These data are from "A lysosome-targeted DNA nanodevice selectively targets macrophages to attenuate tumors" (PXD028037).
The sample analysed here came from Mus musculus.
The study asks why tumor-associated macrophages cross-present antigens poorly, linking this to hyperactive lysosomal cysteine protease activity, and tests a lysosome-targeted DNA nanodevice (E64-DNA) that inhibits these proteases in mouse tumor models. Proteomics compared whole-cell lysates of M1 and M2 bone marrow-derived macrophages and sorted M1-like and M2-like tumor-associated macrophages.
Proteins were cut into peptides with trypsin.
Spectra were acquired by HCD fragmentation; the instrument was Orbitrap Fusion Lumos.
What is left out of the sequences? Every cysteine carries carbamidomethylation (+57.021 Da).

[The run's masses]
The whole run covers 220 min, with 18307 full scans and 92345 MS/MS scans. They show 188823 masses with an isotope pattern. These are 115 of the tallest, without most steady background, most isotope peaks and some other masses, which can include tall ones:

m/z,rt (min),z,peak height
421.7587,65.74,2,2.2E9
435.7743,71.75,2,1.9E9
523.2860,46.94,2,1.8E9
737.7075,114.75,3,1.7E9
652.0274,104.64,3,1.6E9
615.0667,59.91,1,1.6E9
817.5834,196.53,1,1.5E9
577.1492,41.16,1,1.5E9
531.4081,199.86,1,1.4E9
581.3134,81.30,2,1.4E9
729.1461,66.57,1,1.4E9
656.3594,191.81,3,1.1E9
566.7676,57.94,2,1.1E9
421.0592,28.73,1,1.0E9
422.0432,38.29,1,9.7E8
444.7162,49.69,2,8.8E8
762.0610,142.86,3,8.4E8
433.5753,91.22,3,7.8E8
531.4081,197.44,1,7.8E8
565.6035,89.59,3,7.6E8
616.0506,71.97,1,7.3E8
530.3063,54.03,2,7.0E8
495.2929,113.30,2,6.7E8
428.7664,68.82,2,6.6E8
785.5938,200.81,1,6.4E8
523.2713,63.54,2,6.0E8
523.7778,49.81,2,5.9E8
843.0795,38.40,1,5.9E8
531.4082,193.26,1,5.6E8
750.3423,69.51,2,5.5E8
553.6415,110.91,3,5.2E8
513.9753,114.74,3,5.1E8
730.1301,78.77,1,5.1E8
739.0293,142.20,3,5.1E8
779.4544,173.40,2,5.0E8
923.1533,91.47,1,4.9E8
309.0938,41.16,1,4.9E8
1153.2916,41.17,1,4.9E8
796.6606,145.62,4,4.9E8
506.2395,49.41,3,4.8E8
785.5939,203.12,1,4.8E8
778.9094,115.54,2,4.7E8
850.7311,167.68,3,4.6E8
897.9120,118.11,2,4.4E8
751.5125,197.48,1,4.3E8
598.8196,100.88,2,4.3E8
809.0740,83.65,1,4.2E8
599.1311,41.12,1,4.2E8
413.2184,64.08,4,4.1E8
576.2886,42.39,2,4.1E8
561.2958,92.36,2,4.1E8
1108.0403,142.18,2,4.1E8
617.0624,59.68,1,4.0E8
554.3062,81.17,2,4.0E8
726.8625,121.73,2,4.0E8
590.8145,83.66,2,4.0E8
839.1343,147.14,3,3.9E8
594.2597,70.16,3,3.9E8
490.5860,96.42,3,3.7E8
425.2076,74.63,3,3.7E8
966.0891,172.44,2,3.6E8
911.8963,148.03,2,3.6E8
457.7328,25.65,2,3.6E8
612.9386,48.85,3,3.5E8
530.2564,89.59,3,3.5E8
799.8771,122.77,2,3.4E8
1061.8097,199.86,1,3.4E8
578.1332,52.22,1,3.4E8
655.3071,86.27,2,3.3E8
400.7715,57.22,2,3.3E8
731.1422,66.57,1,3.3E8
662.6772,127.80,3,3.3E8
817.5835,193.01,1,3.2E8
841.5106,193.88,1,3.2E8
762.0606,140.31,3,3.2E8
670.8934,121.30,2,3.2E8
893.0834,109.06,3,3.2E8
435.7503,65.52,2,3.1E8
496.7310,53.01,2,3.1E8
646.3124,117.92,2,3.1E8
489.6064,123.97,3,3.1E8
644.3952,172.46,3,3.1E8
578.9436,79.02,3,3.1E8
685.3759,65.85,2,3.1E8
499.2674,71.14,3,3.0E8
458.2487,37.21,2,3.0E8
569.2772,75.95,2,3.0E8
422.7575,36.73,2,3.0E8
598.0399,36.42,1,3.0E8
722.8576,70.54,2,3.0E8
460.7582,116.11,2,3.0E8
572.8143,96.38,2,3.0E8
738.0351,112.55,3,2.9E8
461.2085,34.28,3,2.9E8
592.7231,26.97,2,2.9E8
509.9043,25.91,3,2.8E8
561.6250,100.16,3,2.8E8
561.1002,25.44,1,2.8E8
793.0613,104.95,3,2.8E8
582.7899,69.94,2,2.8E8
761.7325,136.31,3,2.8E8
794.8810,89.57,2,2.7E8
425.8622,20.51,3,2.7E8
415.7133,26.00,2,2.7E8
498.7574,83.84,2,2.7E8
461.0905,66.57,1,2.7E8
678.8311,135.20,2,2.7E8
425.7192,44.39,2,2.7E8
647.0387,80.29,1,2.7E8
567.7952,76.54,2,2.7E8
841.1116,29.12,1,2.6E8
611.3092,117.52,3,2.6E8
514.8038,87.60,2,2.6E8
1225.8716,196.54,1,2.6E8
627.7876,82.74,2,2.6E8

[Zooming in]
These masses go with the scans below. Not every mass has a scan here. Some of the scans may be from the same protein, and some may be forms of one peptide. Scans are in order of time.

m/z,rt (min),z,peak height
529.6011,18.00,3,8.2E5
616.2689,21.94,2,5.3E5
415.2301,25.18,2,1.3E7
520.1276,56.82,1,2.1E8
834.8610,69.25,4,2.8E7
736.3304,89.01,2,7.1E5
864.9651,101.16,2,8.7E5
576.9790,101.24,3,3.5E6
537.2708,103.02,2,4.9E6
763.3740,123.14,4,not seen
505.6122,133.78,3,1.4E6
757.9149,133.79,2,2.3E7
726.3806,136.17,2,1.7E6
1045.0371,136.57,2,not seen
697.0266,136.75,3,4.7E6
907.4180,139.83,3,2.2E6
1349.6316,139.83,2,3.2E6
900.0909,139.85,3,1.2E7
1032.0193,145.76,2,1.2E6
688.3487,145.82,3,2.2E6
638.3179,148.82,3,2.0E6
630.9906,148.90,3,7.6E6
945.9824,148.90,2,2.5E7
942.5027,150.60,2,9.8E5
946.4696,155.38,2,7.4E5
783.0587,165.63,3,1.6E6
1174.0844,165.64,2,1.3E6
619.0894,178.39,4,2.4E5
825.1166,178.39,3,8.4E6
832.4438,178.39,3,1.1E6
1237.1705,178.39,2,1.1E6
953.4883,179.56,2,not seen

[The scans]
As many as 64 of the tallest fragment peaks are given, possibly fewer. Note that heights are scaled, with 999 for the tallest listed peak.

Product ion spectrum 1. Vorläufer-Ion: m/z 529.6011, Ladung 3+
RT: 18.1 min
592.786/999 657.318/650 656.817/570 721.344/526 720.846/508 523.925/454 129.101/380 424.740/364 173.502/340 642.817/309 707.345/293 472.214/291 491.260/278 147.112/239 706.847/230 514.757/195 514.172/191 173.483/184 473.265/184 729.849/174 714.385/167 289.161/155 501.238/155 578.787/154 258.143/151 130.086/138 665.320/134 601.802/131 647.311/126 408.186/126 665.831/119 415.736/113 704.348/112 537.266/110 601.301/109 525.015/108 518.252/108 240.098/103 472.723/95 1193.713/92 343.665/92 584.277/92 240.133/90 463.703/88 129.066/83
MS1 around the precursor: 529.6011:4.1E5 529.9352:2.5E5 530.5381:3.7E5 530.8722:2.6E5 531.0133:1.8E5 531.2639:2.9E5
Proposed peptide: DRREEEQLQQQK, probability 99%
Assignments:
592.786/999(b9++) 657.318/650(b10++ 13C) 656.817/570(b10++) 721.344/526(b11++ 13C) 720.846/508(b11++) 523.925/454(parent-NH3+++) 129.101/380(y1-H2O+) 424.740/364(unknown) 173.502/340(unknown) 642.817/309(unknown) 707.345/293(unknown) 472.214/291(b7++) 491.260/278(y11+++) 147.112/239(y1+) 706.847/230(unknown) 514.757/195(unknown) 514.172/191(unknown) 173.483/184(unknown) 473.265/184(unknown) 729.849/174(unknown) 714.385/167(unknown) 289.161/155(unknown) 501.238/155(unknown) 578.787/154(unknown) 258.143/151(y2-NH3+) 130.086/138(y1-NH3+) 665.320/134(unknown) 601.802/131(unknown) 647.311/126(unknown) 408.186/126(b6++) 665.831/119(unknown) 415.736/113(unknown) 704.348/112(unknown) 537.266/110(unknown) 601.301/109(unknown) 525.015/108(unknown) 518.252/108(unknown) 240.098/103(unknown) 472.723/95(unknown) 1193.713/92(unknown) 343.665/92(b5++) 584.277/92(b9-NH3++) 240.133/90(unknown) 463.703/88(b7-NH3++) 129.066/83(unknown)

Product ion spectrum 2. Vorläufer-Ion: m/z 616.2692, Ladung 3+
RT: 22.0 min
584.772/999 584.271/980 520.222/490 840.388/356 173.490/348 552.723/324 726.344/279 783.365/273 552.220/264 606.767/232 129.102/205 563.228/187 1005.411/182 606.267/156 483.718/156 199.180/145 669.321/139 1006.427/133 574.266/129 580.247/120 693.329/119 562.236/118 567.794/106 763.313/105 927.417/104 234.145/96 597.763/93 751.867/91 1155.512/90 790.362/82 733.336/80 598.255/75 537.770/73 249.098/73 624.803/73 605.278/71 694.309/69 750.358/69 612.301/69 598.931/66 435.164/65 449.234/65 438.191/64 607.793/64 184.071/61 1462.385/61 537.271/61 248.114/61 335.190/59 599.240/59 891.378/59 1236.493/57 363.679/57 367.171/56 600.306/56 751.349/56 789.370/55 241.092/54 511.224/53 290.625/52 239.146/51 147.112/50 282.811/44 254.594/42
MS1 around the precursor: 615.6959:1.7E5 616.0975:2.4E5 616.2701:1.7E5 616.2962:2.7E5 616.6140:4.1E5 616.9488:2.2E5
Proposed peptide: no confident match
Part of the spectrum fits: QHGEQLGGGGSGGGGYNTSK, charge 3, m/z 616.61; its peaks: y1+ 147.112, y2+ 234.145, y3+ 335.190, y4+ 449.234, b5+ 580.247, y5+ 612.301, y6+ 669.321, b6+ 693.329, y7+ 726.344, y8+ 783.365, y9+ 840.388, y10+ 927.417

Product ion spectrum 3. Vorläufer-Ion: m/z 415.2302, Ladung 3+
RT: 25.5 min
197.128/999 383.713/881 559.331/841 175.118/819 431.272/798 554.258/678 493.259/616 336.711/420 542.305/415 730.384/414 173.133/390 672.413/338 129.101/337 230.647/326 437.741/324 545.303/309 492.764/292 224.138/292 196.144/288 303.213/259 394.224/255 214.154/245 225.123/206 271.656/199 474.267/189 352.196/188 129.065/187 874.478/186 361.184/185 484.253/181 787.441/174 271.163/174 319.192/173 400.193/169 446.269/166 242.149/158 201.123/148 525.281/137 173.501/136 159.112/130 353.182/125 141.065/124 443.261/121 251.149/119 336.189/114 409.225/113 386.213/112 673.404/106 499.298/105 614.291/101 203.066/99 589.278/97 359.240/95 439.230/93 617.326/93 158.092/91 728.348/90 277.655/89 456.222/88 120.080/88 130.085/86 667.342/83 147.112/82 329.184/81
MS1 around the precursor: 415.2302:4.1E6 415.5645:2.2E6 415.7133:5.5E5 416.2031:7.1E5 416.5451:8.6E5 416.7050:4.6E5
Proposed peptide: QLQSDLQQKR, probability 99%
Assignments:
197.128/999(unknown) 383.713/881(unknown) 559.331/841(y4+) 175.118/819(y1+) 431.272/798(y3+) 554.258/678(b5-H2O+) 493.259/616(y8-NH3++) 336.711/420(y5++) 542.305/415(y4-NH3+) 730.384/414(unknown) 173.133/390(unknown) 672.413/338(y5+) 129.101/337(unknown) 230.647/326(unknown) 437.741/324(y7++) 545.303/309(unknown) 492.764/292(y8-H2O++) 224.138/292(b2-H2O+) 196.144/288(unknown) 303.213/259(y2+) 394.224/255(y6++) 214.154/245(a2+) 225.123/206(b2-NH3+) 271.656/199(y4-NH3++) 474.267/189(unknown) 352.196/188(b3-H2O+) 129.065/187(unknown) 874.478/186(y7+) 361.184/185(unknown) 484.253/181(unknown) 787.441/174(y6+) 271.163/174(unknown) 319.192/173(unknown) 400.193/169(unknown) 446.269/166(unknown) 242.149/158(b2+) 201.123/148(unknown) 525.281/137(unknown) 173.501/136(unknown) 159.112/130(unknown) 353.182/125(b3-NH3+) 141.065/124(unknown) 443.261/121(unknown) 251.149/119(unknown) 336.189/114(unknown) 409.225/113(parent-H2O+++) 386.213/112(unknown) 673.404/106(unknown) 499.298/105(unknown) 614.291/101(unknown) 203.066/99(int(SD)) 589.278/97(unknown) 359.240/95(unknown) 439.230/93(b4-H2O+) 617.326/93(unknown) 158.092/91(y1-NH3+) 728.348/90(unknown) 277.655/89(unknown) 456.222/88(unknown) 120.080/88(unknown) 130.085/86(unknown) 667.342/83(b6-H2O+) 147.112/82(unknown) 329.184/81(int(LQS))

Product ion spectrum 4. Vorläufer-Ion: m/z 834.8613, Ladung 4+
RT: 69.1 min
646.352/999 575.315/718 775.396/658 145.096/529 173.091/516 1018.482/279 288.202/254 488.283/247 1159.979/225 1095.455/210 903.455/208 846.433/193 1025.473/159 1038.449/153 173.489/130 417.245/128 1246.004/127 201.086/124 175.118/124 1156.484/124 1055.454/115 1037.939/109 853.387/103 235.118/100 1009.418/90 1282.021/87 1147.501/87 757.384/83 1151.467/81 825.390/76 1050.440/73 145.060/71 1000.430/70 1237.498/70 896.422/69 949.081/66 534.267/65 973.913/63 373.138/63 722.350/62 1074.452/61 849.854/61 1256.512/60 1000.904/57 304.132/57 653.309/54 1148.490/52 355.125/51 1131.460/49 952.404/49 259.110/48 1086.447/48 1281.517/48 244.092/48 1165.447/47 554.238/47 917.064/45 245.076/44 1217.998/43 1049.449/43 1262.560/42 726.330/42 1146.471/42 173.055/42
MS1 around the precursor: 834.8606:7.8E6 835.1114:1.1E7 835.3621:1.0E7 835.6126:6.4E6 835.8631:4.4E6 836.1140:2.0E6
Proposed peptide: not identified

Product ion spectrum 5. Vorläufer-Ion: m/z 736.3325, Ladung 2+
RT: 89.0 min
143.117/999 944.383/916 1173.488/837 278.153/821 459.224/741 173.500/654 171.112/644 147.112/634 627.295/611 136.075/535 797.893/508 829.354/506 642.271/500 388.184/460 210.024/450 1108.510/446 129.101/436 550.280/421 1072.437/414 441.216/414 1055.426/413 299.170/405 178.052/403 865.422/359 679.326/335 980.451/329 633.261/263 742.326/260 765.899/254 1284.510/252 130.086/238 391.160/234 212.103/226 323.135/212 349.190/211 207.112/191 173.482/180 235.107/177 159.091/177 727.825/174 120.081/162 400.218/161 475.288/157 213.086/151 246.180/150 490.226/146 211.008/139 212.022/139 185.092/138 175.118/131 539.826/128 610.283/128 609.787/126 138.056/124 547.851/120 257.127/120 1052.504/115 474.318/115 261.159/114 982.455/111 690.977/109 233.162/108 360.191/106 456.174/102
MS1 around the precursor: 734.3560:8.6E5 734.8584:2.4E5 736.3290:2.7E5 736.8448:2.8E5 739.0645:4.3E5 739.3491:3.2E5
Proposed peptide: GLQTQN[+0.9840]SDWYMK, probability 99%
Assignments:
143.117/999(a2+) 944.383/916(y7+) 1173.488/837(y9+) 278.153/821(y2+) 459.224/741(unknown) 173.500/654(unknown) 171.112/644(b2+) 147.112/634(y1+) 627.295/611(y4+) 136.075/535(Imm-Y) 797.893/508(unknown) 829.354/506(y6+) 642.271/500(y10-H2O++) 388.184/460(unknown) 210.024/450(unknown) 1108.510/446(unknown) 129.101/436(y1-H2O+) 550.280/421(unknown) 1072.437/414(y8+) 441.216/414(y3+) 1055.426/413(unknown) 299.170/405(b3+) 178.052/403(unknown) 865.422/359(unknown) 679.326/335(unknown) 980.451/329(unknown) 633.261/263(unknown) 742.326/260(y5+) 765.899/254(unknown) 1284.510/252(y10-NH3+) 130.086/238(y1-NH3+) 391.160/234(unknown) 212.103/226(unknown) 323.135/212(unknown) 349.190/211(unknown) 207.112/191(unknown) 173.482/180(unknown) 235.107/177(unknown) 159.091/177(Imm-W) 727.825/174(unknown) 120.081/162(unknown) 400.218/161(b4+) 475.288/157(unknown) 213.086/151(unknown) 246.180/150(unknown) 490.226/146(unknown) 211.008/139(unknown) 212.022/139(unknown) 185.092/138(unknown) 175.118/131(unknown) 539.826/128(unknown) 610.283/128(unknown) 609.787/126(unknown) 138.056/124(unknown) 547.851/120(unknown) 257.127/120(unknown) 1052.504/115(unknown) 474.318/115(unknown) 261.159/114(unknown) 982.455/111(unknown) 690.977/109(unknown) 233.162/108(unknown) 360.191/106(unknown) 456.174/102(unknown)

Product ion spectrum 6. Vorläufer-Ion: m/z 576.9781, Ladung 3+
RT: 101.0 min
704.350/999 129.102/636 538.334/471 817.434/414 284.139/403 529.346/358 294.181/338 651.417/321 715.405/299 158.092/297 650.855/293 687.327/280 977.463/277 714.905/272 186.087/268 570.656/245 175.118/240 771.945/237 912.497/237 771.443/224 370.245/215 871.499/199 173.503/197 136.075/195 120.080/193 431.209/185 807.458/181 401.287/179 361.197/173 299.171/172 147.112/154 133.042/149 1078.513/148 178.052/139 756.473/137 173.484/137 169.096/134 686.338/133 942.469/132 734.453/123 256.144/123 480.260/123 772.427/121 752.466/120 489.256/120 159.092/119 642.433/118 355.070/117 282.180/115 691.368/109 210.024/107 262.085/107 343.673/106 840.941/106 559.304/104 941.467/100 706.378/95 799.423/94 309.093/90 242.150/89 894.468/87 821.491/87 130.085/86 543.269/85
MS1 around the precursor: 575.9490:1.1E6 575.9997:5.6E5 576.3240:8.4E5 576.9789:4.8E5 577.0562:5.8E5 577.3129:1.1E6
Proposed peptide: KQIPAITCIQSQWR, probability 99%
Assignments:
704.350/999(y5+) 129.102/636(unknown) 538.334/471(b5+) 817.434/414(y6+) 284.139/403(unknown) 529.346/358(unknown) 294.181/338(unknown) 651.417/321(b6+) 715.405/299(unknown) 158.092/297(y1-NH3+) 650.855/293(unknown) 687.327/280(y5-NH3+) 977.463/277(y7+) 714.905/272(unknown) 186.087/268(unknown) 570.656/245(unknown) 175.118/240(y1+) 771.945/237(unknown) 912.497/237(b8+) 771.443/224(unknown) 370.245/215(b3+) 871.499/199(unknown) 173.503/197(unknown) 136.075/195(unknown) 120.080/193(b2-H2O++) 431.209/185(unknown) 807.458/181(unknown) 401.287/179(unknown) 361.197/173(y2+) 299.171/172(unknown) 147.112/154(unknown) 133.042/149(Imm-C(cam)) 1078.513/148(y8+) 178.052/139(unknown) 756.473/137(unknown) 173.484/137(unknown) 169.096/134(unknown) 686.338/133(y5-H2O+) 942.469/132(unknown) 734.453/123(b7-H2O+) 256.144/123(unknown) 480.260/123(unknown) 772.427/121(unknown) 752.466/120(b7+) 489.256/120(y3+) 159.092/119(Imm-W) 642.433/118(unknown) 355.070/117(unknown) 282.180/115(int(IPA)) 691.368/109(unknown) 210.024/107(unknown) 262.085/107(unknown) 343.673/106(y5-H2O++) 840.941/106(unknown) 559.304/104(unknown) 941.467/100(unknown) 706.378/95(unknown) 799.423/94(y6-H2O+) 309.093/90(unknown) 242.150/89(unknown) 894.468/87(unknown) 821.491/87(unknown) 130.085/86(unknown) 543.269/85(unknown)

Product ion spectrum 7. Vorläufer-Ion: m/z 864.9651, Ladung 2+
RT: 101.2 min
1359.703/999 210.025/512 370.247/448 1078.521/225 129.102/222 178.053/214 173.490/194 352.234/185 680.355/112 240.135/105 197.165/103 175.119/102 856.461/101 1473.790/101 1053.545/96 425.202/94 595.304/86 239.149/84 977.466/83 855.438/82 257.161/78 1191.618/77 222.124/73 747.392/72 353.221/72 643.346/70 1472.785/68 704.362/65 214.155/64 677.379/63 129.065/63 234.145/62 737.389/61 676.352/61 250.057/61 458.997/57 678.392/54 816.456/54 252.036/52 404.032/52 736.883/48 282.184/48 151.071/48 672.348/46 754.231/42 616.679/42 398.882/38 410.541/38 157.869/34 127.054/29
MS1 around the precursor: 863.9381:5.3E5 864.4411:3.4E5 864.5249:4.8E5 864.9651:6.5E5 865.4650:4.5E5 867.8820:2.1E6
Same neutral mass as scan 6, at another charge and at about the same time. Recurring here: scan 6's b3+, y1+, y5+, y7+ and y8+.
Proposed peptide: KQIPAITCIQSQWR, probability 90%
Assignments:
1359.703/999(y11+) 210.025/512(unknown) 370.247/448(b3+) 1078.521/225(y8+) 129.102/222(unknown) 178.053/214(unknown) 173.490/194(unknown) 352.234/185(b3-H2O+) 680.355/112(y11++) 240.135/105(b2-NH3+) 197.165/103(unknown) 175.119/102(y1+) 856.461/101(parent-NH3++) 1473.790/101(y12+ 13C) 1053.545/96(unknown) 425.202/94(unknown) 595.304/86(unknown) 239.149/84(b2-H2O+) 977.466/83(y7+) 855.438/82(unknown) 257.161/78(b2+) 1191.618/77(y9+) 222.124/73(unknown) 747.392/72(unknown) 353.221/72(b3-NH3+) 643.346/70(unknown) 1472.785/68(y12+) 704.362/65(y5+) 214.155/64(unknown) 677.379/63(unknown) 129.065/63(unknown) 234.145/62(unknown) 737.389/61(y12++ 13C) 676.352/61(b12-NH3++) 250.057/61(unknown) 458.997/57(unknown) 678.392/54(unknown) 816.456/54(unknown) 252.036/52(unknown) 404.032/52(unknown) 736.883/48(y12++) 282.184/48(int(IPA)) 151.071/48(unknown) 672.348/46(unknown) 754.231/42(unknown) 616.679/42(unknown) 398.882/38(unknown) 410.541/38(unknown) 157.869/34(unknown) 127.054/29(unknown)

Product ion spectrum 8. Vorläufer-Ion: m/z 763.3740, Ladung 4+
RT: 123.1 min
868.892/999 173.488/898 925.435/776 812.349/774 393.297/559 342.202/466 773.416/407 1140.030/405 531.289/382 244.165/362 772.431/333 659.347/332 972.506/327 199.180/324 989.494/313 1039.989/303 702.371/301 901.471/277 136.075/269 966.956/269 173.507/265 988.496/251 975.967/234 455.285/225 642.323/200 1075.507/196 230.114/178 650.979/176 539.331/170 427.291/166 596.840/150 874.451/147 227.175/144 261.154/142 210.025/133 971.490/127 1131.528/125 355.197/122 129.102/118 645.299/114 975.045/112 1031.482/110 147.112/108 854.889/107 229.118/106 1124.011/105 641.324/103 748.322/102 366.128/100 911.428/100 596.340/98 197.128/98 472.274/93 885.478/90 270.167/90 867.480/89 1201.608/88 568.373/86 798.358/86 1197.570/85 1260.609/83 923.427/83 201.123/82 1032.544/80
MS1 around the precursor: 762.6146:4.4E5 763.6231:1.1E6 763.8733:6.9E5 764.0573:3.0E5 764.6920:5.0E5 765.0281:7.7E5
Proposed peptide: TENSDRERDVYEELLTQAEIQGNVNK, probability 90%
Assignments:
868.892/999(b14++) 173.488/898(unknown) 925.435/776(b15++) 812.349/774(b13++) 393.297/559(unknown) 342.202/466(unknown) 773.416/407(unknown) 1140.030/405(b19++) 531.289/382(y5+) 244.165/362(unknown) 772.431/333(y7+) 659.347/332(y6+) 972.506/327(y9+) 199.180/324(int(LL-CO)) 989.494/313(unknown) 1039.989/303(b17++) 702.371/301(unknown) 901.471/277(y8+) 136.075/269(Imm-Y) 966.956/269(b16-H2O++) 173.507/265(unknown) 988.496/251(unknown) 975.967/234(b16++) 455.285/225(unknown) 642.323/200(y6-NH3+) 1075.507/196(b18++) 230.114/178(int(TQ)) 650.979/176(b16+++) 539.331/170(unknown) 427.291/166(unknown) 596.840/150(unknown) 874.451/147(unknown) 227.175/144(int(LL)) 261.154/142(y2+) 210.025/133(unknown) 971.490/127(unknown) 1131.528/125(b19-NH3++) 355.197/122(unknown) 129.102/118(y1-H2O+) 645.299/114(unknown) 975.045/112(unknown) 1031.482/110(b17-NH3++) 147.112/108(y1+) 854.889/107(unknown) 229.118/106(unknown) 1124.011/105(unknown) 641.324/103(unknown) 748.322/102(unknown) 366.128/100(unknown) 911.428/100(unknown) 596.340/98(unknown) 197.128/98(unknown) 472.274/93(unknown) 885.478/90(unknown) 270.167/90(unknown) 867.480/89(unknown) 1201.608/88(y11+) 568.373/86(unknown) 798.358/86(unknown) 1197.570/85(unknown) 1260.609/83(b21++) 923.427/83(unknown) 201.123/82(unknown) 1032.544/80(unknown)

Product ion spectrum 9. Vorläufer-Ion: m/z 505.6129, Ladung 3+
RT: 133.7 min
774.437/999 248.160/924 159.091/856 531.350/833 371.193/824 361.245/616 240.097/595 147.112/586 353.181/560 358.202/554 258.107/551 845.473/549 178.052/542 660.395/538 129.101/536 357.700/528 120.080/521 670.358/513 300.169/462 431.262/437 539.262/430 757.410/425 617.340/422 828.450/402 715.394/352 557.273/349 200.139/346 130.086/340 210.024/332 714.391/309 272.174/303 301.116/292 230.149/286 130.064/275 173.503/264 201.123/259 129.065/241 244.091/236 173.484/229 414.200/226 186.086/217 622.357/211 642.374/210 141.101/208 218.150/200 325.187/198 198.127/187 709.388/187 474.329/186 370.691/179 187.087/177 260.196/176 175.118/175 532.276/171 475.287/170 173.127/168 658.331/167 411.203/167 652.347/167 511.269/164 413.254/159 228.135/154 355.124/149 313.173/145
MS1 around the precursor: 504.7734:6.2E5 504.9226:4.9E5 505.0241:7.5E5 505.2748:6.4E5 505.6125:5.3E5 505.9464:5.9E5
Proposed peptide: EQLWLANEGLITK, probability 99%
Assignments:
774.437/999(y7+) 248.160/924(y2+) 159.091/856(Imm-W) 531.350/833(y5+) 371.193/824(b3+) 361.245/616(y3+) 240.097/595(b2-H2O+) 147.112/586(y1+) 353.181/560(b3-H2O+) 358.202/554(unknown) 258.107/551(b2+) 845.473/549(y8+) 178.052/542(unknown) 660.395/538(y6+) 129.101/536(y1-H2O+) 357.700/528(unknown) 120.080/521(unknown) 670.358/513(b5+) 300.169/462(int(LW)) 431.262/437(unknown) 539.262/430(b4-H2O+) 757.410/425(y7-NH3+) 617.340/422(unknown) 828.450/402(y8-NH3+) 715.394/352(unknown) 557.273/349(b4+) 200.139/346(unknown) 130.086/340(y1-NH3+) 210.024/332(unknown) 714.391/309(unknown) 272.174/303(int(LW-CO)) 301.116/292(int(NEG)) 230.149/286(y2-H2O+) 130.064/275(unknown) 173.503/264(unknown) 201.123/259(unknown) 129.065/241(unknown) 244.091/236(int(NE)) 173.484/229(unknown) 414.200/226(int(NEGL)) 186.086/217(int(AN)) 622.357/211(unknown) 642.374/210(unknown) 141.101/208(unknown) 218.150/200(unknown) 325.187/198(unknown) 198.127/187(unknown) 709.388/187(unknown) 474.329/186(y4+) 370.691/179(unknown) 187.087/177(unknown) 260.196/176(unknown) 175.118/175(unknown) 532.276/171(unknown) 475.287/170(unknown) 173.127/168(unknown) 658.331/167(unknown) 411.203/167(unknown) 652.347/167(b5-H2O+) 511.269/164(unknown) 413.254/159(int(LWL)) 228.135/154(unknown) 355.124/149(unknown) 313.173/145(unknown)

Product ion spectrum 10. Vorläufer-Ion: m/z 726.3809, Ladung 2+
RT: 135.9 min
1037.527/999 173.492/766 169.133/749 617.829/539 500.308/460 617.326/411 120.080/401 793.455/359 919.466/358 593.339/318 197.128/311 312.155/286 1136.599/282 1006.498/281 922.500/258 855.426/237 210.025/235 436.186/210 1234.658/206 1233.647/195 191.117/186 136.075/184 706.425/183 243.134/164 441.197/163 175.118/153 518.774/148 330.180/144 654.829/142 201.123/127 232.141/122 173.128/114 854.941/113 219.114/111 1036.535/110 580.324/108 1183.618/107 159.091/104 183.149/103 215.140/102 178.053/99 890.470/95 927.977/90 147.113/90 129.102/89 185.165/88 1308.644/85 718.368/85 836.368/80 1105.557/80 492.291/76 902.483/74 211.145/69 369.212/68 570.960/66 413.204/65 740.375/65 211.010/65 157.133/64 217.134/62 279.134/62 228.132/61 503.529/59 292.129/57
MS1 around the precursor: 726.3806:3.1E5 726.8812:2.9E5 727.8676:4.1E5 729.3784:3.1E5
Proposed peptide: FAPVDESITFIGR, probability 99%
Assignments:
1037.527/999(y9+) 173.492/766(unknown) 169.133/749(unknown) 617.829/539(y11++ 13C) 500.308/460(unknown) 617.326/411(y11++) 120.080/401(Imm-F) 793.455/359(y7+) 919.466/358(unknown) 593.339/318(y5+) 197.128/311(unknown) 312.155/286(int(PVD)) 1136.599/282(y10+) 1006.498/281(unknown) 922.500/258(y8+) 855.426/237(unknown) 210.025/235(unknown) 436.186/210(unknown) 1234.658/206(y11+ 13C) 1233.647/195(y11+) 191.117/186(a2+) 136.075/184(unknown) 706.425/183(y6+) 243.134/164(unknown) 441.197/163(int(PVDE)) 175.118/153(y1+) 518.774/148(unknown) 330.180/144(unknown) 654.829/142(unknown) 201.123/127(unknown) 232.141/122(y2+) 173.128/114(unknown) 854.941/113(unknown) 219.114/111(b2+) 1036.535/110(unknown) 580.324/108(unknown) 1183.618/107(unknown) 159.091/104(unknown) 183.149/103(unknown) 215.140/102(unknown) 178.053/99(unknown) 890.470/95(unknown) 927.977/90(unknown) 147.113/90(unknown) 129.102/89(unknown) 185.165/88(unknown) 1308.644/85(unknown) 718.368/85(unknown) 836.368/80(unknown) 1105.557/80(unknown) 492.291/76(y4+) 902.483/74(unknown) 211.145/69(unknown) 369.212/68(unknown) 570.960/66(unknown) 413.204/65(unknown) 740.375/65(unknown) 211.010/65(unknown) 157.133/64(unknown) 217.134/62(unknown) 279.134/62(unknown) 228.132/61(unknown) 503.529/59(unknown) 292.129/57(unknown)

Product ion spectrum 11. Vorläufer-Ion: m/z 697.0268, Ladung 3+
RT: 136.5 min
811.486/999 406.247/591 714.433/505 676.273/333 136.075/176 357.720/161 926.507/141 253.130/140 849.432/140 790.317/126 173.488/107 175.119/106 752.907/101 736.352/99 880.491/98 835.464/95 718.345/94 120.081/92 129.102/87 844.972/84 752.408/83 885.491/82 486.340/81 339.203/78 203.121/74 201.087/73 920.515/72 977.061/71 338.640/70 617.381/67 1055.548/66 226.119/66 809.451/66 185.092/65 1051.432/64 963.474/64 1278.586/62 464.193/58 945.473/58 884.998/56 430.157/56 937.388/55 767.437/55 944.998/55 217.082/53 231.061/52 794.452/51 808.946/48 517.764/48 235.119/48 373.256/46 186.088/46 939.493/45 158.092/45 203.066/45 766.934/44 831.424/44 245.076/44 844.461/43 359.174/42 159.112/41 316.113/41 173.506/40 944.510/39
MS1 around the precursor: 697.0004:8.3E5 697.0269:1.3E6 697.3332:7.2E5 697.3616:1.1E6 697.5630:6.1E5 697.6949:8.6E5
Proposed peptide: DDYKTLINAEDPPMIVVR, probability 99%
Assignments:
811.486/999(y7+) 406.247/591(y7++) 714.433/505(y6+) 676.273/333(unknown) 136.075/176(Imm-Y) 357.720/161(y6++) 926.507/141(y8+) 253.130/140(unknown) 849.432/140(b7+) 790.317/126(unknown) 173.488/107(unknown) 175.119/106(y1+) 752.907/101(unknown) 736.352/99(b6+) 880.491/98(unknown) 835.464/95(unknown) 718.345/94(b6-H2O+) 120.081/92(unknown) 129.102/87(unknown) 844.972/84(unknown) 752.408/83(unknown) 885.491/82(unknown) 486.340/81(y4+) 339.203/78(unknown) 203.121/74(unknown) 201.087/73(int(AE)) 920.515/72(unknown) 977.061/71(unknown) 338.640/70(unknown) 617.381/67(y5+) 1055.548/66(y9+) 226.119/66(unknown) 809.451/66(unknown) 185.092/65(unknown) 1051.432/64(unknown) 963.474/64(b8+) 1278.586/62(b11+) 464.193/58(unknown) 945.473/58(b8-H2O+) 884.998/56(unknown) 430.157/56(int(NAED)) 937.388/55(unknown) 767.437/55(unknown) 944.998/55(unknown) 217.082/53(int(ED-CO)) 231.061/52(b2+) 794.452/51(y7-NH3+) 808.946/48(unknown) 517.764/48(b9++) 235.119/48(unknown) 373.256/46(y3+) 186.088/46(int(NA)) 939.493/45(unknown) 158.092/45(y1-NH3+) 203.066/45(a2+) 766.934/44(unknown) 831.424/44(b7-H2O+) 245.076/44(int(ED)) 844.461/43(unknown) 359.174/42(unknown) 159.112/41(unknown) 316.113/41(int(AED)) 173.506/40(unknown) 944.510/39(unknown)

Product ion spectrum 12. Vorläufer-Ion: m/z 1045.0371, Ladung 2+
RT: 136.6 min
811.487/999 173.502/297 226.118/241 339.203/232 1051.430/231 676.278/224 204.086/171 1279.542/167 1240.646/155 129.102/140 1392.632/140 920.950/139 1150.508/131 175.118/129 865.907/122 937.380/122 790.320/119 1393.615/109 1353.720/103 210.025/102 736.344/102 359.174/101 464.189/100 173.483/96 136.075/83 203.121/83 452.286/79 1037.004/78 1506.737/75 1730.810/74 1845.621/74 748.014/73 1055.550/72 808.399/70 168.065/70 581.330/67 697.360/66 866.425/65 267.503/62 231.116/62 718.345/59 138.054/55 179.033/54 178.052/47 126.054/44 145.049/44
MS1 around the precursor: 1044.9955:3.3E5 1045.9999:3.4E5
Same neutral mass as scan 11, at another charge and at about the same time. Shared peaks include scan 11's b6+, y1+, y7+ and y9+.
Proposed peptide: DDYKTLINAEDPPMIVVR, probability 90%
Assignments:
811.487/999(y7+) 173.502/297(unknown) 226.118/241(unknown) 339.203/232(unknown) 1051.430/231(unknown) 676.278/224(unknown) 204.086/171(unknown) 1279.542/167(unknown) 1240.646/155(y11+) 129.102/140(unknown) 1392.632/140(unknown) 920.950/139(unknown) 1150.508/131(unknown) 175.118/129(y1+) 865.907/122(unknown) 937.380/122(unknown) 790.320/119(unknown) 1393.615/109(unknown) 1353.720/103(y12+) 210.025/102(unknown) 736.344/102(b6+) 359.174/101(unknown) 464.189/100(unknown) 173.483/96(unknown) 136.075/83(Imm-Y) 203.121/83(unknown) 452.286/79(unknown) 1037.004/78(unknown) 1506.737/75(unknown) 1730.810/74(unknown) 1845.621/74(unknown) 748.014/73(unknown) 1055.550/72(y9+) 808.399/70(unknown) 168.065/70(unknown) 581.330/67(unknown) 697.360/66(unknown) 866.425/65(unknown) 267.503/62(unknown) 231.116/62(unknown) 718.345/59(b6-H2O+) 138.054/55(unknown) 179.033/54(unknown) 178.052/47(unknown) 126.054/44(unknown) 145.049/44(unknown)

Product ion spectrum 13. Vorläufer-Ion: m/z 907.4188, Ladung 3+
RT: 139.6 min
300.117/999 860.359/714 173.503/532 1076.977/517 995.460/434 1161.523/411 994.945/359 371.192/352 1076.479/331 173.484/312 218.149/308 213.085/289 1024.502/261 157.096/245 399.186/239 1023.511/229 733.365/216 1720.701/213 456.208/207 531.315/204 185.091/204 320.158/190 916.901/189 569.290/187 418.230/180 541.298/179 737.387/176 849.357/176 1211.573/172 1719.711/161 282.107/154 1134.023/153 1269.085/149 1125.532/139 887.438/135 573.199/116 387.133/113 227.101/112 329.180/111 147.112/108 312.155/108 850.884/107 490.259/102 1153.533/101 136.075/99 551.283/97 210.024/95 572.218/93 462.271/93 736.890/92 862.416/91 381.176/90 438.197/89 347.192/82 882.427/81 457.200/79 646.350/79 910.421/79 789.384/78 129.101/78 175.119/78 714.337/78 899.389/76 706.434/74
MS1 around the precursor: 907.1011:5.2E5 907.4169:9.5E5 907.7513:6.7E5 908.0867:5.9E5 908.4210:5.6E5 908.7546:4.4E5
Proposed peptide: SPDVGLYGVIPECGETYQSDLAEAK with a sodium ion in place of a proton (+21.982 Da) (unlocalised), probability 90%
Assignments:
300.117/999(b3+) 860.359/714(y15++) 173.503/532(unknown) 1076.977/517(y19++ 13C) 995.460/434(unknown) 1161.523/411(y21++) 994.945/359(y18++) 371.192/352(a4+) 1076.479/331(y19++) 173.484/312(unknown) 218.149/308(y2+) 213.085/289(int(PD)) 1024.502/261(y9+) 157.096/245(a2+) 399.186/239(b4+) 1023.511/229(unknown) 733.365/216(y7+) 1720.701/213(y15+ 13C) 456.208/207(b5+) 531.315/204(y5+) 185.091/204(b2+) 320.158/190(int(YGV)) 916.901/189(y16++) 569.290/187(b6+) 418.230/180(y4+) 541.298/179(a6+) 737.387/176(unknown) 849.357/176(unknown) 1211.573/172(unknown) 1719.711/161(y15+) 282.107/154(b3-H2O+) 1134.023/153(unknown) 1269.085/149(unknown) 1125.532/139(y10+) 887.438/135(unknown) 573.199/116(unknown) 387.133/113(unknown) 227.101/112(unknown) 329.180/111(y3-H2O+) 147.112/108(y1+) 312.155/108(int(PDV)) 850.884/107(unknown) 490.259/102(unknown) 1153.533/101(unknown) 136.075/99(Imm-Y) 551.283/97(b6-H2O+) 210.024/95(unknown) 572.218/93(unknown) 462.271/93(unknown) 736.890/92(unknown) 862.416/91(unknown) 381.176/90(b4-H2O+) 438.197/89(b5-H2O+) 347.192/82(y3+) 882.427/81(unknown) 457.200/79(unknown) 646.350/79(y6+) 910.421/79(unknown) 789.384/78(b8+) 129.101/78(y1-H2O+) 175.119/78(unknown) 714.337/78(b7-H2O+) 899.389/76(unknown) 706.434/74(unknown)

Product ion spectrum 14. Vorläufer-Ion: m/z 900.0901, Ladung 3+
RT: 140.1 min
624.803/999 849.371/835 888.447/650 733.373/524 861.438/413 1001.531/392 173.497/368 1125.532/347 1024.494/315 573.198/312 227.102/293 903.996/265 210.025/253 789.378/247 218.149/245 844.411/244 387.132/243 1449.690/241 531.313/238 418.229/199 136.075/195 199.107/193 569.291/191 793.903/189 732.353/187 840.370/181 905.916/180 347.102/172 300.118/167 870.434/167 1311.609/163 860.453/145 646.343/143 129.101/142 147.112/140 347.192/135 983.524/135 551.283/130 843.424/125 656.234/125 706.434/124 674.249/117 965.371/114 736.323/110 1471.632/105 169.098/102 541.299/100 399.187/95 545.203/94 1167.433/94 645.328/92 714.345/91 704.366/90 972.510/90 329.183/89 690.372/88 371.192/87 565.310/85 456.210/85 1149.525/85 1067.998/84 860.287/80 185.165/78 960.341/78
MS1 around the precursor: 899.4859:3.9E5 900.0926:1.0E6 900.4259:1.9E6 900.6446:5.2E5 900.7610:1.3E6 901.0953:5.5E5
Relative to scan 13, this peptide measures about 21.99 Da lighter. Shared peaks include scan 13's y2+, y3+, y4+, y5+, y6+, y7+, y9+ and y10+. Moved by the same mass, divided by the ion's charge: that scan's y15++ to 849.371, y16++ to 905.916.
Proposed peptide: SPDVGLYGVIPECGETYQSDLAEAK, probability 99%
Assignments:
624.803/999(unknown) 849.371/835(y15++) 888.447/650(b9+) 733.373/524(y7+) 861.438/413(y8+) 1001.531/392(b10+) 173.497/368(unknown) 1125.532/347(y10+) 1024.494/315(y9+) 573.198/312(int(PECGE)) 227.102/293(int(PE)) 903.996/265(unknown) 210.025/253(unknown) 789.378/247(b8+) 218.149/245(y2+) 844.411/244(y8-NH3+) 387.132/243(int(PEC)) 1449.690/241(unknown) 531.313/238(y5+) 418.229/199(y4+) 136.075/195(Imm-Y) 199.107/193(int(PE-CO)) 569.291/191(b6+) 793.903/189(unknown) 732.353/187(b7+) 840.370/181(y15-H2O++) 905.916/180(y16++) 347.102/172(int(ECG)) 300.118/167(b3+) 870.434/167(b9-H2O+) 1311.609/163(y12+) 860.453/145(a9+) 646.343/143(y6+) 129.101/142(y1-H2O+) 147.112/140(y1+) 347.192/135(y3+) 983.524/135(b10-H2O+) 551.283/130(b6-H2O+) 843.424/125(y8-H2O+) 656.234/125(unknown) 706.434/124(unknown) 674.249/117(int(PECGET)) 965.371/114(unknown) 736.323/110(y13++) 1471.632/105(y13+) 169.098/102(unknown) 541.299/100(a6+) 399.187/95(b4+) 545.203/94(unknown) 1167.433/94(unknown) 645.328/92(int(PDVGLY)) 714.345/91(b7-H2O+) 704.366/90(unknown) 972.510/90(unknown) 329.183/89(y3-H2O+) 690.372/88(unknown) 371.192/87(a4+) 565.310/85(unknown) 456.210/85(b5+) 1149.525/85(unknown) 1067.998/84(unknown) 860.287/80(unknown) 185.165/78(unknown) 960.341/78(unknown)

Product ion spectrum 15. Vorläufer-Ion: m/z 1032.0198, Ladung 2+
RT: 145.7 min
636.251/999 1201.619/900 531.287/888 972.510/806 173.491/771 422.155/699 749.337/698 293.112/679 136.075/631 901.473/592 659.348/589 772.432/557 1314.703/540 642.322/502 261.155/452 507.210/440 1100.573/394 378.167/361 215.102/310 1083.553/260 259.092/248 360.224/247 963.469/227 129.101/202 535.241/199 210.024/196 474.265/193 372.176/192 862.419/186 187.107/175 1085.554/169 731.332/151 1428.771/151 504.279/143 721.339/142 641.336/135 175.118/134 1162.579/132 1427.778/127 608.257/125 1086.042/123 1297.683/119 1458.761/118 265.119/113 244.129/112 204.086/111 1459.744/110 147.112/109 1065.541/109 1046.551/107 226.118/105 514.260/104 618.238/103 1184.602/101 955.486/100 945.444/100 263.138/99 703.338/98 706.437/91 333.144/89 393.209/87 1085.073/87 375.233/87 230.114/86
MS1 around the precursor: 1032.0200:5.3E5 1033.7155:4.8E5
Against scan 8, this peptide measures about 987.44 Da lighter. The peaks in common include scan 8's y1+, y2+, y5+, y6+, y7+, y8+, y9+ and y11+.
Proposed peptide: DVYEELLTQAEIQGNVNK, probability 99%
Assignments:
636.251/999(b5+) 1201.619/900(y11+) 531.287/888(y5+) 972.510/806(y9+) 173.491/771(unknown) 422.155/699(int(YEE)) 749.337/698(b6+) 293.112/679(int(YE)) 136.075/631(Imm-Y) 901.473/592(y8+) 659.348/589(y6+) 772.432/557(y7+) 1314.703/540(y12+) 642.322/502(y6-NH3+) 261.155/452(y2+) 507.210/440(b4+) 1100.573/394(y10+) 378.167/361(b3+) 215.102/310(b2+) 1083.553/260(y10-NH3+) 259.092/248(int(EE)) 360.224/247(y3+) 963.469/227(b8+) 129.101/202(y1-H2O+) 535.241/199(int(YEEL)) 210.024/196(unknown) 474.265/193(y4+) 372.176/192(int(EEL)) 862.419/186(b7+) 187.107/175(a2+) 1085.554/169(unknown) 731.332/151(b6-H2O+) 1428.771/151(y13+ 13C) 504.279/143(unknown) 721.339/142(a6+) 641.336/135(unknown) 175.118/134(unknown) 1162.579/132(unknown) 1427.778/127(y13+) 608.257/125(a5+) 1086.042/123(unknown) 1297.683/119(y12-NH3+) 1458.761/118(unknown) 265.119/113(int(YE-CO)) 244.129/112(y2-NH3+) 204.086/111(unknown) 1459.744/110(unknown) 147.112/109(y1+) 1065.541/109(unknown) 1046.551/107(unknown) 226.118/105(unknown) 514.260/104(y5-NH3+) 618.238/103(b5-H2O+) 1184.602/101(y11-NH3+) 955.486/100(y9-NH3+) 945.444/100(b8-H2O+) 263.138/99(int(VY)) 703.338/98(unknown) 706.437/91(unknown) 333.144/89(unknown) 393.209/87(unknown) 1085.073/87(unknown) 375.233/87(unknown) 230.114/86(int(TQ))

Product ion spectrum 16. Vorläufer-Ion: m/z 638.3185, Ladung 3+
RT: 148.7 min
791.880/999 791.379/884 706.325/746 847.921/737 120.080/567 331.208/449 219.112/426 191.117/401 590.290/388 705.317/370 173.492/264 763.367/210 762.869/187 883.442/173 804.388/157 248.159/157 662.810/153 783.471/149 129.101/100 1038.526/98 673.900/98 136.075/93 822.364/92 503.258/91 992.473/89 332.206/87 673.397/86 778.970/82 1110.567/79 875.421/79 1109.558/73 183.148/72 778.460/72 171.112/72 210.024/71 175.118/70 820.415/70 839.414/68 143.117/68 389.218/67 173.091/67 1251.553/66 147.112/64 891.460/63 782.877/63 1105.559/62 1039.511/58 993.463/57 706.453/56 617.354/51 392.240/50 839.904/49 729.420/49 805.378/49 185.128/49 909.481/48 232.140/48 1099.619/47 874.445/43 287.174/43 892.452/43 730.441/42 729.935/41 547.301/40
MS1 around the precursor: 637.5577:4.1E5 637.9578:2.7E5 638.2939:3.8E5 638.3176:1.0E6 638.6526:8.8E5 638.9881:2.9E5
Proposed peptide: FALGISAINEAVDSGDVGR + a sodium ion in place of a proton (+21.982 Da) (site open), probability 90%
Assignments:
791.880/999(y16++ 13C) 791.379/884(y16++) 706.325/746(y14++) 847.921/737(y17++) 120.080/567(Imm-F) 331.208/449(y3+) 219.112/426(b2+) 191.117/401(a2+) 590.290/388(y6+) 705.317/370(y7+) 173.492/264(unknown) 763.367/210(y15++ 13C) 762.869/187(y15++) 883.442/173(y18++) 804.388/157(y8+) 248.159/157(unknown) 662.810/153(y13++) 783.471/149(unknown) 129.101/100(unknown) 1038.526/98(b10+) 673.900/98(unknown) 136.075/93(unknown) 822.364/92(unknown) 503.258/91(y5+) 992.473/89(unknown) 332.206/87(unknown) 673.397/86(unknown) 778.970/82(unknown) 1110.567/79(b11+ 13C) 875.421/79(y9+) 1109.558/73(b11+) 183.148/72(unknown) 778.460/72(unknown) 171.112/72(int(LG)) 210.024/71(unknown) 175.118/70(y1+) 820.415/70(unknown) 839.414/68(y17-NH3++) 143.117/68(int(LG-CO)) 389.218/67(b4+) 173.091/67(unknown) 1251.553/66(unknown) 147.112/64(unknown) 891.460/63(unknown) 782.877/63(unknown) 1105.559/62(unknown) 1039.511/58(unknown) 993.463/57(unknown) 706.453/56(unknown) 617.354/51(unknown) 392.240/50(unknown) 839.904/49(unknown) 729.420/49(unknown) 805.378/49(unknown) 185.128/49(int(AL)) 909.481/48(unknown) 232.140/48(y2+) 1099.619/47(unknown) 874.445/43(unknown) 287.174/43(unknown) 892.452/43(unknown) 730.441/42(unknown) 729.935/41(unknown) 547.301/40(unknown)

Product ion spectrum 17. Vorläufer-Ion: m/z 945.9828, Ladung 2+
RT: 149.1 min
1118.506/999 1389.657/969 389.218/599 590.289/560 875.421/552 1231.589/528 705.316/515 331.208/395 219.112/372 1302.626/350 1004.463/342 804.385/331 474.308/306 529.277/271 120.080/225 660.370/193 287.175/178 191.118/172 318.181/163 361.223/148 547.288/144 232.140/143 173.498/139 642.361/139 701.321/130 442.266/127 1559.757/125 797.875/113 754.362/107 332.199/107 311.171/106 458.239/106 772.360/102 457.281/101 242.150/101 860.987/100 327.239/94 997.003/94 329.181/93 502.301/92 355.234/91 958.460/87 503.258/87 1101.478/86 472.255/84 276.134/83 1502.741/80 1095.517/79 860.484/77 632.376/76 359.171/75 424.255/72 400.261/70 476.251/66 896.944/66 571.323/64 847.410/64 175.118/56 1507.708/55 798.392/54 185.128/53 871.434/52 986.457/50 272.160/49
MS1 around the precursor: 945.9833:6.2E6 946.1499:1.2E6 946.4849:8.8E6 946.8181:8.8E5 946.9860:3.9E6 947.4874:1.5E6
Against scan 16, the neutral mass is about 21.98 Da lighter. The peaks in common include scan 16's y1+, y2+, y3+, y5+, y6+, y7+, y8+ and y9+.
Proposed peptide: FALGISAINEAVDSGDVGR, probability 99%
Assignments:
1118.506/999(y11+) 1389.657/969(y14+) 389.218/599(b4+) 590.289/560(y6+) 875.421/552(y9+) 1231.589/528(y12+) 705.316/515(y7+) 331.208/395(y3+) 219.112/372(b2+) 1302.626/350(y13+) 1004.463/342(y10+) 804.385/331(y8+) 474.308/306(a5+) 529.277/271(unknown) 120.080/225(Imm-F) 660.370/193(b7+) 287.175/178(unknown) 191.118/172(a2+) 318.181/163(unknown) 361.223/148(a4+) 547.288/144(unknown) 232.140/143(y2+) 173.498/139(unknown) 642.361/139(b7-H2O+) 701.321/130(unknown) 442.266/127(unknown) 1559.757/125(y16+) 797.875/113(unknown) 754.362/107(unknown) 332.199/107(b3+) 311.171/106(unknown) 458.239/106(unknown) 772.360/102(unknown) 457.281/101(unknown) 242.150/101(int(ALG)) 860.987/100(unknown) 327.239/94(unknown) 997.003/94(unknown) 329.181/93(int(GISA)) 502.301/92(b5+) 355.234/91(int(ALGI)) 958.460/87(unknown) 503.258/87(y5+) 1101.478/86(y11-NH3+) 472.255/84(unknown) 276.134/83(unknown) 1502.741/80(y15+) 1095.517/79(unknown) 860.484/77(unknown) 632.376/76(a7+) 359.171/75(unknown) 424.255/72(unknown) 400.261/70(unknown) 476.251/66(unknown) 896.944/66(unknown) 571.323/64(b6-H2O+) 847.410/64(unknown) 175.118/56(y1+) 1507.708/55(unknown) 798.392/54(unknown) 185.128/53(int(AL)) 871.434/52(unknown) 986.457/50(y10-H2O+) 272.160/49(int(ISA))

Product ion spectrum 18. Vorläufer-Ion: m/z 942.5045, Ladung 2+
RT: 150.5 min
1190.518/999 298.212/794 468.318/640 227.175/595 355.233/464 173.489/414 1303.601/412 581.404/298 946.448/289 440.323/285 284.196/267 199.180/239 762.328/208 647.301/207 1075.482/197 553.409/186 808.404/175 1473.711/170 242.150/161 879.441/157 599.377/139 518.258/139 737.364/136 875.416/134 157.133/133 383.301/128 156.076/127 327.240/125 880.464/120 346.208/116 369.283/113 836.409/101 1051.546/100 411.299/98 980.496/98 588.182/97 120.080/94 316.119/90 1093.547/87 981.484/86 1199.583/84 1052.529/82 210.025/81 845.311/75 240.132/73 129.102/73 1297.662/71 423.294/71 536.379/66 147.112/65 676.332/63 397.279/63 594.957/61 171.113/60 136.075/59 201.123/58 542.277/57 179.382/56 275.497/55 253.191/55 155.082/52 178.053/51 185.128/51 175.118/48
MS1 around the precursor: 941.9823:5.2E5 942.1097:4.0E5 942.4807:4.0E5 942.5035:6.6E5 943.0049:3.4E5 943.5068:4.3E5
Proposed peptide: ILAIGLIN[+0.9840]EALDEGDAQK, probability 99%
Assignments:
1190.518/999(y11+) 298.212/794(b3+) 468.318/640(b5+) 227.175/595(b2+) 355.233/464(int(LAIG)) 173.489/414(unknown) 1303.601/412(y12+) 581.404/298(b6+) 946.448/289(y9+) 440.323/285(a5+) 284.196/267(int(IGL)) 199.180/239(a2+) 762.328/208(y7+) 647.301/207(y6+) 1075.482/197(y10+) 553.409/186(a6+) 808.404/175(unknown) 1473.711/170(y14+) 242.150/161(int(AIG)) 879.441/157(unknown) 599.377/139(unknown) 518.258/139(y5+) 737.364/136(y14++) 875.416/134(y8+) 157.133/133(int(LA-CO)) 383.301/128(a4+) 156.076/127(unknown) 327.240/125(unknown) 880.464/120(unknown) 346.208/116(y3+) 369.283/113(unknown) 836.409/101(unknown) 1051.546/100(unknown) 411.299/98(b4+) 980.496/98(unknown) 588.182/97(unknown) 120.080/94(unknown) 316.119/90(unknown) 1093.547/87(unknown) 981.484/86(unknown) 1199.583/84(unknown) 1052.529/82(unknown) 210.025/81(unknown) 845.311/75(unknown) 240.132/73(unknown) 129.102/73(y1-H2O+) 1297.662/71(unknown) 423.294/71(unknown) 536.379/66(unknown) 147.112/65(y1+) 676.332/63(unknown) 397.279/63(int(IGLI)) 594.957/61(unknown) 171.113/60(int(IG)) 136.075/59(unknown) 201.123/58(unknown) 542.277/57(unknown) 179.382/56(unknown) 275.497/55(unknown) 253.191/55(unknown) 155.082/52(unknown) 178.053/51(unknown) 185.128/51(int(LA)) 175.118/48(unknown)

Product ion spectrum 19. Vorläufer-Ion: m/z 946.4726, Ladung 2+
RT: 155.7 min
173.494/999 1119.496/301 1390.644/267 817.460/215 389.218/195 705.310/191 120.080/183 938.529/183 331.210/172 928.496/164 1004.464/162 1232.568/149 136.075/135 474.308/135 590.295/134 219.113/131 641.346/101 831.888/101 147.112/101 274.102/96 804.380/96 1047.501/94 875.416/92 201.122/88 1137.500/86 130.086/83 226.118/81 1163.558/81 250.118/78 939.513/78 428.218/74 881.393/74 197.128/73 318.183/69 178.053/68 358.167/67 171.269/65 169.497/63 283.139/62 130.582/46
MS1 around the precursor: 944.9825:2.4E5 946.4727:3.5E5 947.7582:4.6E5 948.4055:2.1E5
Compared with scan 17, the neutral mass is about 0.98 Da heavier. Shared peaks include that scan's b2+, b4+, y3+, y6+, y7+, y8+, y9+ and y10+. Moved by the same mass: scan 17's y11+ to 1119.496, y12+ to 1232.568, y14+ to 1390.644.
Proposed peptide: FALGISAIN[+0.9840]EAVDSGDVGR, probability 99%
Assignments:
173.494/999(unknown) 1119.496/301(y11+) 1390.644/267(y14+) 817.460/215(unknown) 389.218/195(b4+) 705.310/191(y7+) 120.080/183(Imm-F) 938.529/183(unknown) 331.210/172(y3+) 928.496/164(unknown) 1004.464/162(y10+) 1232.568/149(y12+) 136.075/135(unknown) 474.308/135(unknown) 590.295/134(y6+) 219.113/131(b2+) 641.346/101(unknown) 831.888/101(unknown) 147.112/101(unknown) 274.102/96(unknown) 804.380/96(y8+) 1047.501/94(unknown) 875.416/92(y9+) 201.122/88(unknown) 1137.500/86(unknown) 130.086/83(unknown) 226.118/81(unknown) 1163.558/81(unknown) 250.118/78(unknown) 939.513/78(unknown) 428.218/74(y4-H2O+) 881.393/74(unknown) 197.128/73(unknown) 318.183/69(unknown) 178.053/68(unknown) 358.167/67(unknown) 171.269/65(unknown) 169.497/63(unknown) 283.139/62(unknown) 130.582/46(unknown)

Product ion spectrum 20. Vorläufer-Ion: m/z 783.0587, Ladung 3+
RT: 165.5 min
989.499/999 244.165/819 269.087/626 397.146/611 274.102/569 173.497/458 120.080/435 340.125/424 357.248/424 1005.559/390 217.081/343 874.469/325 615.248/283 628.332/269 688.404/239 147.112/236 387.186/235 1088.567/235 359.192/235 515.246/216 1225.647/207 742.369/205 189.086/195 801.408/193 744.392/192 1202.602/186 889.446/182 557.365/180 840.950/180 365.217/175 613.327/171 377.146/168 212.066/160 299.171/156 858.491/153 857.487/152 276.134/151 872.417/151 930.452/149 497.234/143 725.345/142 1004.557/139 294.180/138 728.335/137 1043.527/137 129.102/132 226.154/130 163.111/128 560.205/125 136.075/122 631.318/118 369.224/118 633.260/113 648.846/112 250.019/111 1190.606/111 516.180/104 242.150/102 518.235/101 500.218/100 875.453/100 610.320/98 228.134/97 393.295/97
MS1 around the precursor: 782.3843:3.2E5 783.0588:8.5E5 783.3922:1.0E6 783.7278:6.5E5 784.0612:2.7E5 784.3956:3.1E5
Proposed peptide: SEGLQLNFQQNVDDAMTVLPK, probability 99%
Assignments:
989.499/999(y9+) 244.165/819(y2+) 269.087/626(unknown) 397.146/611(unknown) 274.102/569(b3+) 173.497/458(unknown) 120.080/435(Imm-F) 340.125/424(unknown) 357.248/424(y3+) 1005.559/390(unknown) 217.081/343(b2+) 874.469/325(y8+) 615.248/283(unknown) 628.332/269(b6+) 688.404/239(y6+) 147.112/236(y1+) 387.186/235(b4+) 1088.567/235(y10+) 359.192/235(a4+) 515.246/216(b5+) 1225.647/207(unknown) 742.369/205(b7+) 189.086/195(a2+) 801.408/193(unknown) 744.392/192(unknown) 1202.602/186(y11+) 889.446/182(b8+) 557.365/180(y5+) 840.950/180(unknown) 365.217/175(unknown) 613.327/171(unknown) 377.146/168(unknown) 212.066/160(unknown) 299.171/156(int(GLQ)) 858.491/153(unknown) 857.487/152(unknown) 276.134/151(int(FQ)) 872.417/151(b8-NH3+) 930.452/149(unknown) 497.234/143(b5-H2O+) 725.345/142(b7-NH3+) 1004.557/139(unknown) 294.180/138(unknown) 728.335/137(unknown) 1043.527/137(unknown) 129.102/132(y1-H2O+) 226.154/130(y2-H2O+) 163.111/128(unknown) 560.205/125(unknown) 136.075/122(unknown) 631.318/118(unknown) 369.224/118(unknown) 633.260/113(unknown) 648.846/112(unknown) 250.019/111(unknown) 1190.606/111(unknown) 516.180/104(unknown) 242.150/102(int(LQ)) 518.235/101(int(NFQQ)) 500.218/100(unknown) 875.453/100(unknown) 610.320/98(b6-H2O+) 228.134/97(int(LN)) 393.295/97(unknown)

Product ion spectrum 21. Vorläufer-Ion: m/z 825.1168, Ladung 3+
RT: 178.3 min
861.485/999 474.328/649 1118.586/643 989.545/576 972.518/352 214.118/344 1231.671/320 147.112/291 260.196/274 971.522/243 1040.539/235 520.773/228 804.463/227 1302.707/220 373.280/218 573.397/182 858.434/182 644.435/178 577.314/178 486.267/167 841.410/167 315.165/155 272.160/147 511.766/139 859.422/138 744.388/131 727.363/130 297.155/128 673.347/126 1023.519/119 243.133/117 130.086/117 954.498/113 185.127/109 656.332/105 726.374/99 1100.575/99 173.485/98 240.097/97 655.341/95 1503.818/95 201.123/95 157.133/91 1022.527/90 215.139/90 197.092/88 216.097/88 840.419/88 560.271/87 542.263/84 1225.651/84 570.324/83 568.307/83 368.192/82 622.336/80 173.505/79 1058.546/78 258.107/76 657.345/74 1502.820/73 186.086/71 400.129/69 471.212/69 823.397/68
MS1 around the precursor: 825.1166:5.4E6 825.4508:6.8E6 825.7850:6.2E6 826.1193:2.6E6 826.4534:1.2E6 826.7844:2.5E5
Proposed peptide: VNTSSALANISLALEQGCAVTLLK, probability 99%
Assignments:
861.485/999(y8+) 474.328/649(y4+) 1118.586/643(y10+) 989.545/576(y9+) 972.518/352(y9-NH3+) 214.118/344(b2+) 1231.671/320(y11+) 147.112/291(y1+) 260.196/274(y2+) 971.522/243(b10+) 1040.539/235(b11-H2O+) 520.773/228(unknown) 804.463/227(y7+) 1302.707/220(y12+) 373.280/218(y3+) 573.397/182(y5+) 858.434/182(b9+) 644.435/178(y6+) 577.314/178(unknown) 486.267/167(y9-H2O++) 841.410/167(b9-NH3+) 315.165/155(b3+) 272.160/147(int(SAL)) 511.766/139(unknown) 859.422/138(unknown) 744.388/131(b8+) 727.363/130(b8-NH3+) 297.155/128(b3-H2O+) 673.347/126(b7+) 1023.519/119(unknown) 243.133/117(int(LE)) 130.086/117(y1-NH3+) 954.498/113(b10-NH3+) 185.127/109(int(AL)) 656.332/105(b7-NH3+) 726.374/99(b8-H2O+) 1100.575/99(y10-H2O+) 173.485/98(unknown) 240.097/97(int(EQ-H2O)) 655.341/95(b7-H2O+) 1503.818/95(y14+ 13C) 201.123/95(int(IS)) 157.133/91(int(AL-CO)) 1022.527/90(unknown) 215.139/90(int(TL)) 197.092/88(b2-NH3+) 216.097/88(int(NT)) 840.419/88(b9-H2O+) 560.271/87(b6+) 542.263/84(unknown) 1225.651/84(b13-NH3+) 570.324/83(unknown) 568.307/83(unknown) 368.192/82(unknown) 622.336/80(unknown) 173.505/79(unknown) 1058.546/78(b11+) 258.107/76(int(EQ)) 657.345/74(unknown) 1502.820/73(y14+) 186.086/71(int(AN)) 400.129/69(unknown) 471.212/69(unknown) 823.397/68(unknown)

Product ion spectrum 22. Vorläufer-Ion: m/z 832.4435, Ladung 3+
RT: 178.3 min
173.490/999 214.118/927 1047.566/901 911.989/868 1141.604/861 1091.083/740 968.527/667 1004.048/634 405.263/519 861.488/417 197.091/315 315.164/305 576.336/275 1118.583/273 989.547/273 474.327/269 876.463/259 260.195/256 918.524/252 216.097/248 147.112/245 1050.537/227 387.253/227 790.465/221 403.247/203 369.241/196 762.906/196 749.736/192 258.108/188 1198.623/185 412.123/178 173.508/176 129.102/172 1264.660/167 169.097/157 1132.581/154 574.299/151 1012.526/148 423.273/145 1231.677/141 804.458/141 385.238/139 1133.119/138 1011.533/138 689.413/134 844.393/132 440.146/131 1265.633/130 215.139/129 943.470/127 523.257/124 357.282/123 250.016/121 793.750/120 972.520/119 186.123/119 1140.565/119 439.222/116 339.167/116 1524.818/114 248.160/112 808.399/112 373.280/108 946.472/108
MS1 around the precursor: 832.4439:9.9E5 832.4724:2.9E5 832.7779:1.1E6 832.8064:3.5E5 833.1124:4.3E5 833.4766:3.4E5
Proposed peptide: unidentified

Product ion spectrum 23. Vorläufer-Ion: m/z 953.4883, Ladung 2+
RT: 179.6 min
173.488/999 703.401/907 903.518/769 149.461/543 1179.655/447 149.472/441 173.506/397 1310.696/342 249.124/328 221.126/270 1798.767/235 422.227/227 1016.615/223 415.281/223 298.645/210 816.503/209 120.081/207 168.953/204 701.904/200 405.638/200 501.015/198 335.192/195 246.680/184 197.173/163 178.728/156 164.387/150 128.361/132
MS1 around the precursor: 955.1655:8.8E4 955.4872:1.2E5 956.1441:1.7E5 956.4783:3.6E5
Proposed peptide: TFEAFMYLSLPLASTSK, probability 99%
Assignments:
173.488/999(unknown) 703.401/907(y7+) 903.518/769(y9+) 149.461/543(unknown) 1179.655/447(y11+) 149.472/441(unknown) 173.506/397(unknown) 1310.696/342(y12+) 249.124/328(b2+) 221.126/270(a2+) 1798.767/235(unknown) 422.227/227(y4+) 1016.615/223(y10+) 415.281/223(unknown) 298.645/210(unknown) 816.503/209(unknown) 120.081/207(Imm-F) 168.953/204(unknown) 701.904/200(unknown) 405.638/200(unknown) 501.015/198(unknown) 335.192/195(y3+) 246.680/184(unknown) 197.173/163(unknown) 178.728/156(unknown) 164.387/150(unknown) 128.361/132(unknown)

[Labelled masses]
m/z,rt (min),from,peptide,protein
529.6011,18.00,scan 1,DRREEEQLQQQK,Usp8
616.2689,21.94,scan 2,unassigned,-
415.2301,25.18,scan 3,QLQSDLQQKR,Iqgap1
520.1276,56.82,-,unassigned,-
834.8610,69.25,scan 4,unassigned,-
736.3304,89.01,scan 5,GLQTQN[+0.9840]SDWYMK,Iqgap1
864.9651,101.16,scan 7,KQIPAITCIQSQWR,Iqgap1
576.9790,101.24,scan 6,KQIPAITCIQSQWR,Iqgap1
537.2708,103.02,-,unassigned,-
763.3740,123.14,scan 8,TENSDRERDVYEELLTQAEIQGNVNK,Iqgap1
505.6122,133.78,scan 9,EQLWLANEGLITK,Iqgap1
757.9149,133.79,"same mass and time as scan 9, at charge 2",EQLWLANEGLITK,Iqgap1
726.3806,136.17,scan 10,FAPVDESITFIGR,Washc5
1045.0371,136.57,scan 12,DDYKTLINAEDPPMIVVR,Iqgap1
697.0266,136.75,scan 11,DDYKTLINAEDPPMIVVR,Iqgap1
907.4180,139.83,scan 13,SPDVGLYGVIPECGETYQSDLAEAK + a sodium ion in place of a proton (+21.982 Da) (site open),Iqgap1
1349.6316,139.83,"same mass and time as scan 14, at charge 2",SPDVGLYGVIPECGETYQSDLAEAK,Iqgap1
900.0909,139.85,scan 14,SPDVGLYGVIPECGETYQSDLAEAK,Iqgap1
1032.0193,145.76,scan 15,DVYEELLTQAEIQGNVNK,Iqgap1
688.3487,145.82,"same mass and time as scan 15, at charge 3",DVYEELLTQAEIQGNVNK,Iqgap1
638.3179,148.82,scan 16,FALGISAINEAVDSGDVGR + a sodium ion in place of a proton (+21.982 Da) (site open),Iqgap1
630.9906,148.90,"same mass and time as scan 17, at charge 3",FALGISAINEAVDSGDVGR,Iqgap1
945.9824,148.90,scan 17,FALGISAINEAVDSGDVGR,Iqgap1
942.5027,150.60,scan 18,ILAIGLIN[+0.9840]EALDEGDAQK,Iqgap1
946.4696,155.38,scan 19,FALGISAIN[+0.9840]EAVDSGDVGR,Iqgap1
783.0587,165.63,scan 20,SEGLQLNFQQNVDDAMTVLPK,Mindy1
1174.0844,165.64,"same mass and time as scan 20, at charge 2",SEGLQLNFQQNVDDAMTVLPK,Mindy1
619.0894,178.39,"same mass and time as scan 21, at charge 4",VNTSSALANISLALEQGCAVTLLK,Iqgap1
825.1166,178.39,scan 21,VNTSSALANISLALEQGCAVTLLK,Iqgap1
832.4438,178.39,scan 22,unassigned,-
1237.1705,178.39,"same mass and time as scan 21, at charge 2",VNTSSALANISLALEQGCAVTLLK,Iqgap1
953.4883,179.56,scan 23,TFEAFMYLSLPLASTSK,Usp8

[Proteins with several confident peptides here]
- Scans 1 and 23: 2 peptides of Ubiquitin carboxyl-terminal hydrolase 8 (Usp8, Q80U87). These scans cover residues 126-137 and 907-923 of its 1080 residues.
- Scans 3, 5, 6, 7, 8, 9, 11, 12, 13, 14, 15, 16, 17, 18, 19 and 21: 11 peptides of Ras GTPase-activating-like protein IQGAP1 (Iqgap1, Q9JKF1). These scans cover residues 277-326, 337-358, 539-556, 623-641, 648-672, 739-751, 774-787 and 853-870 of its 1657 residues.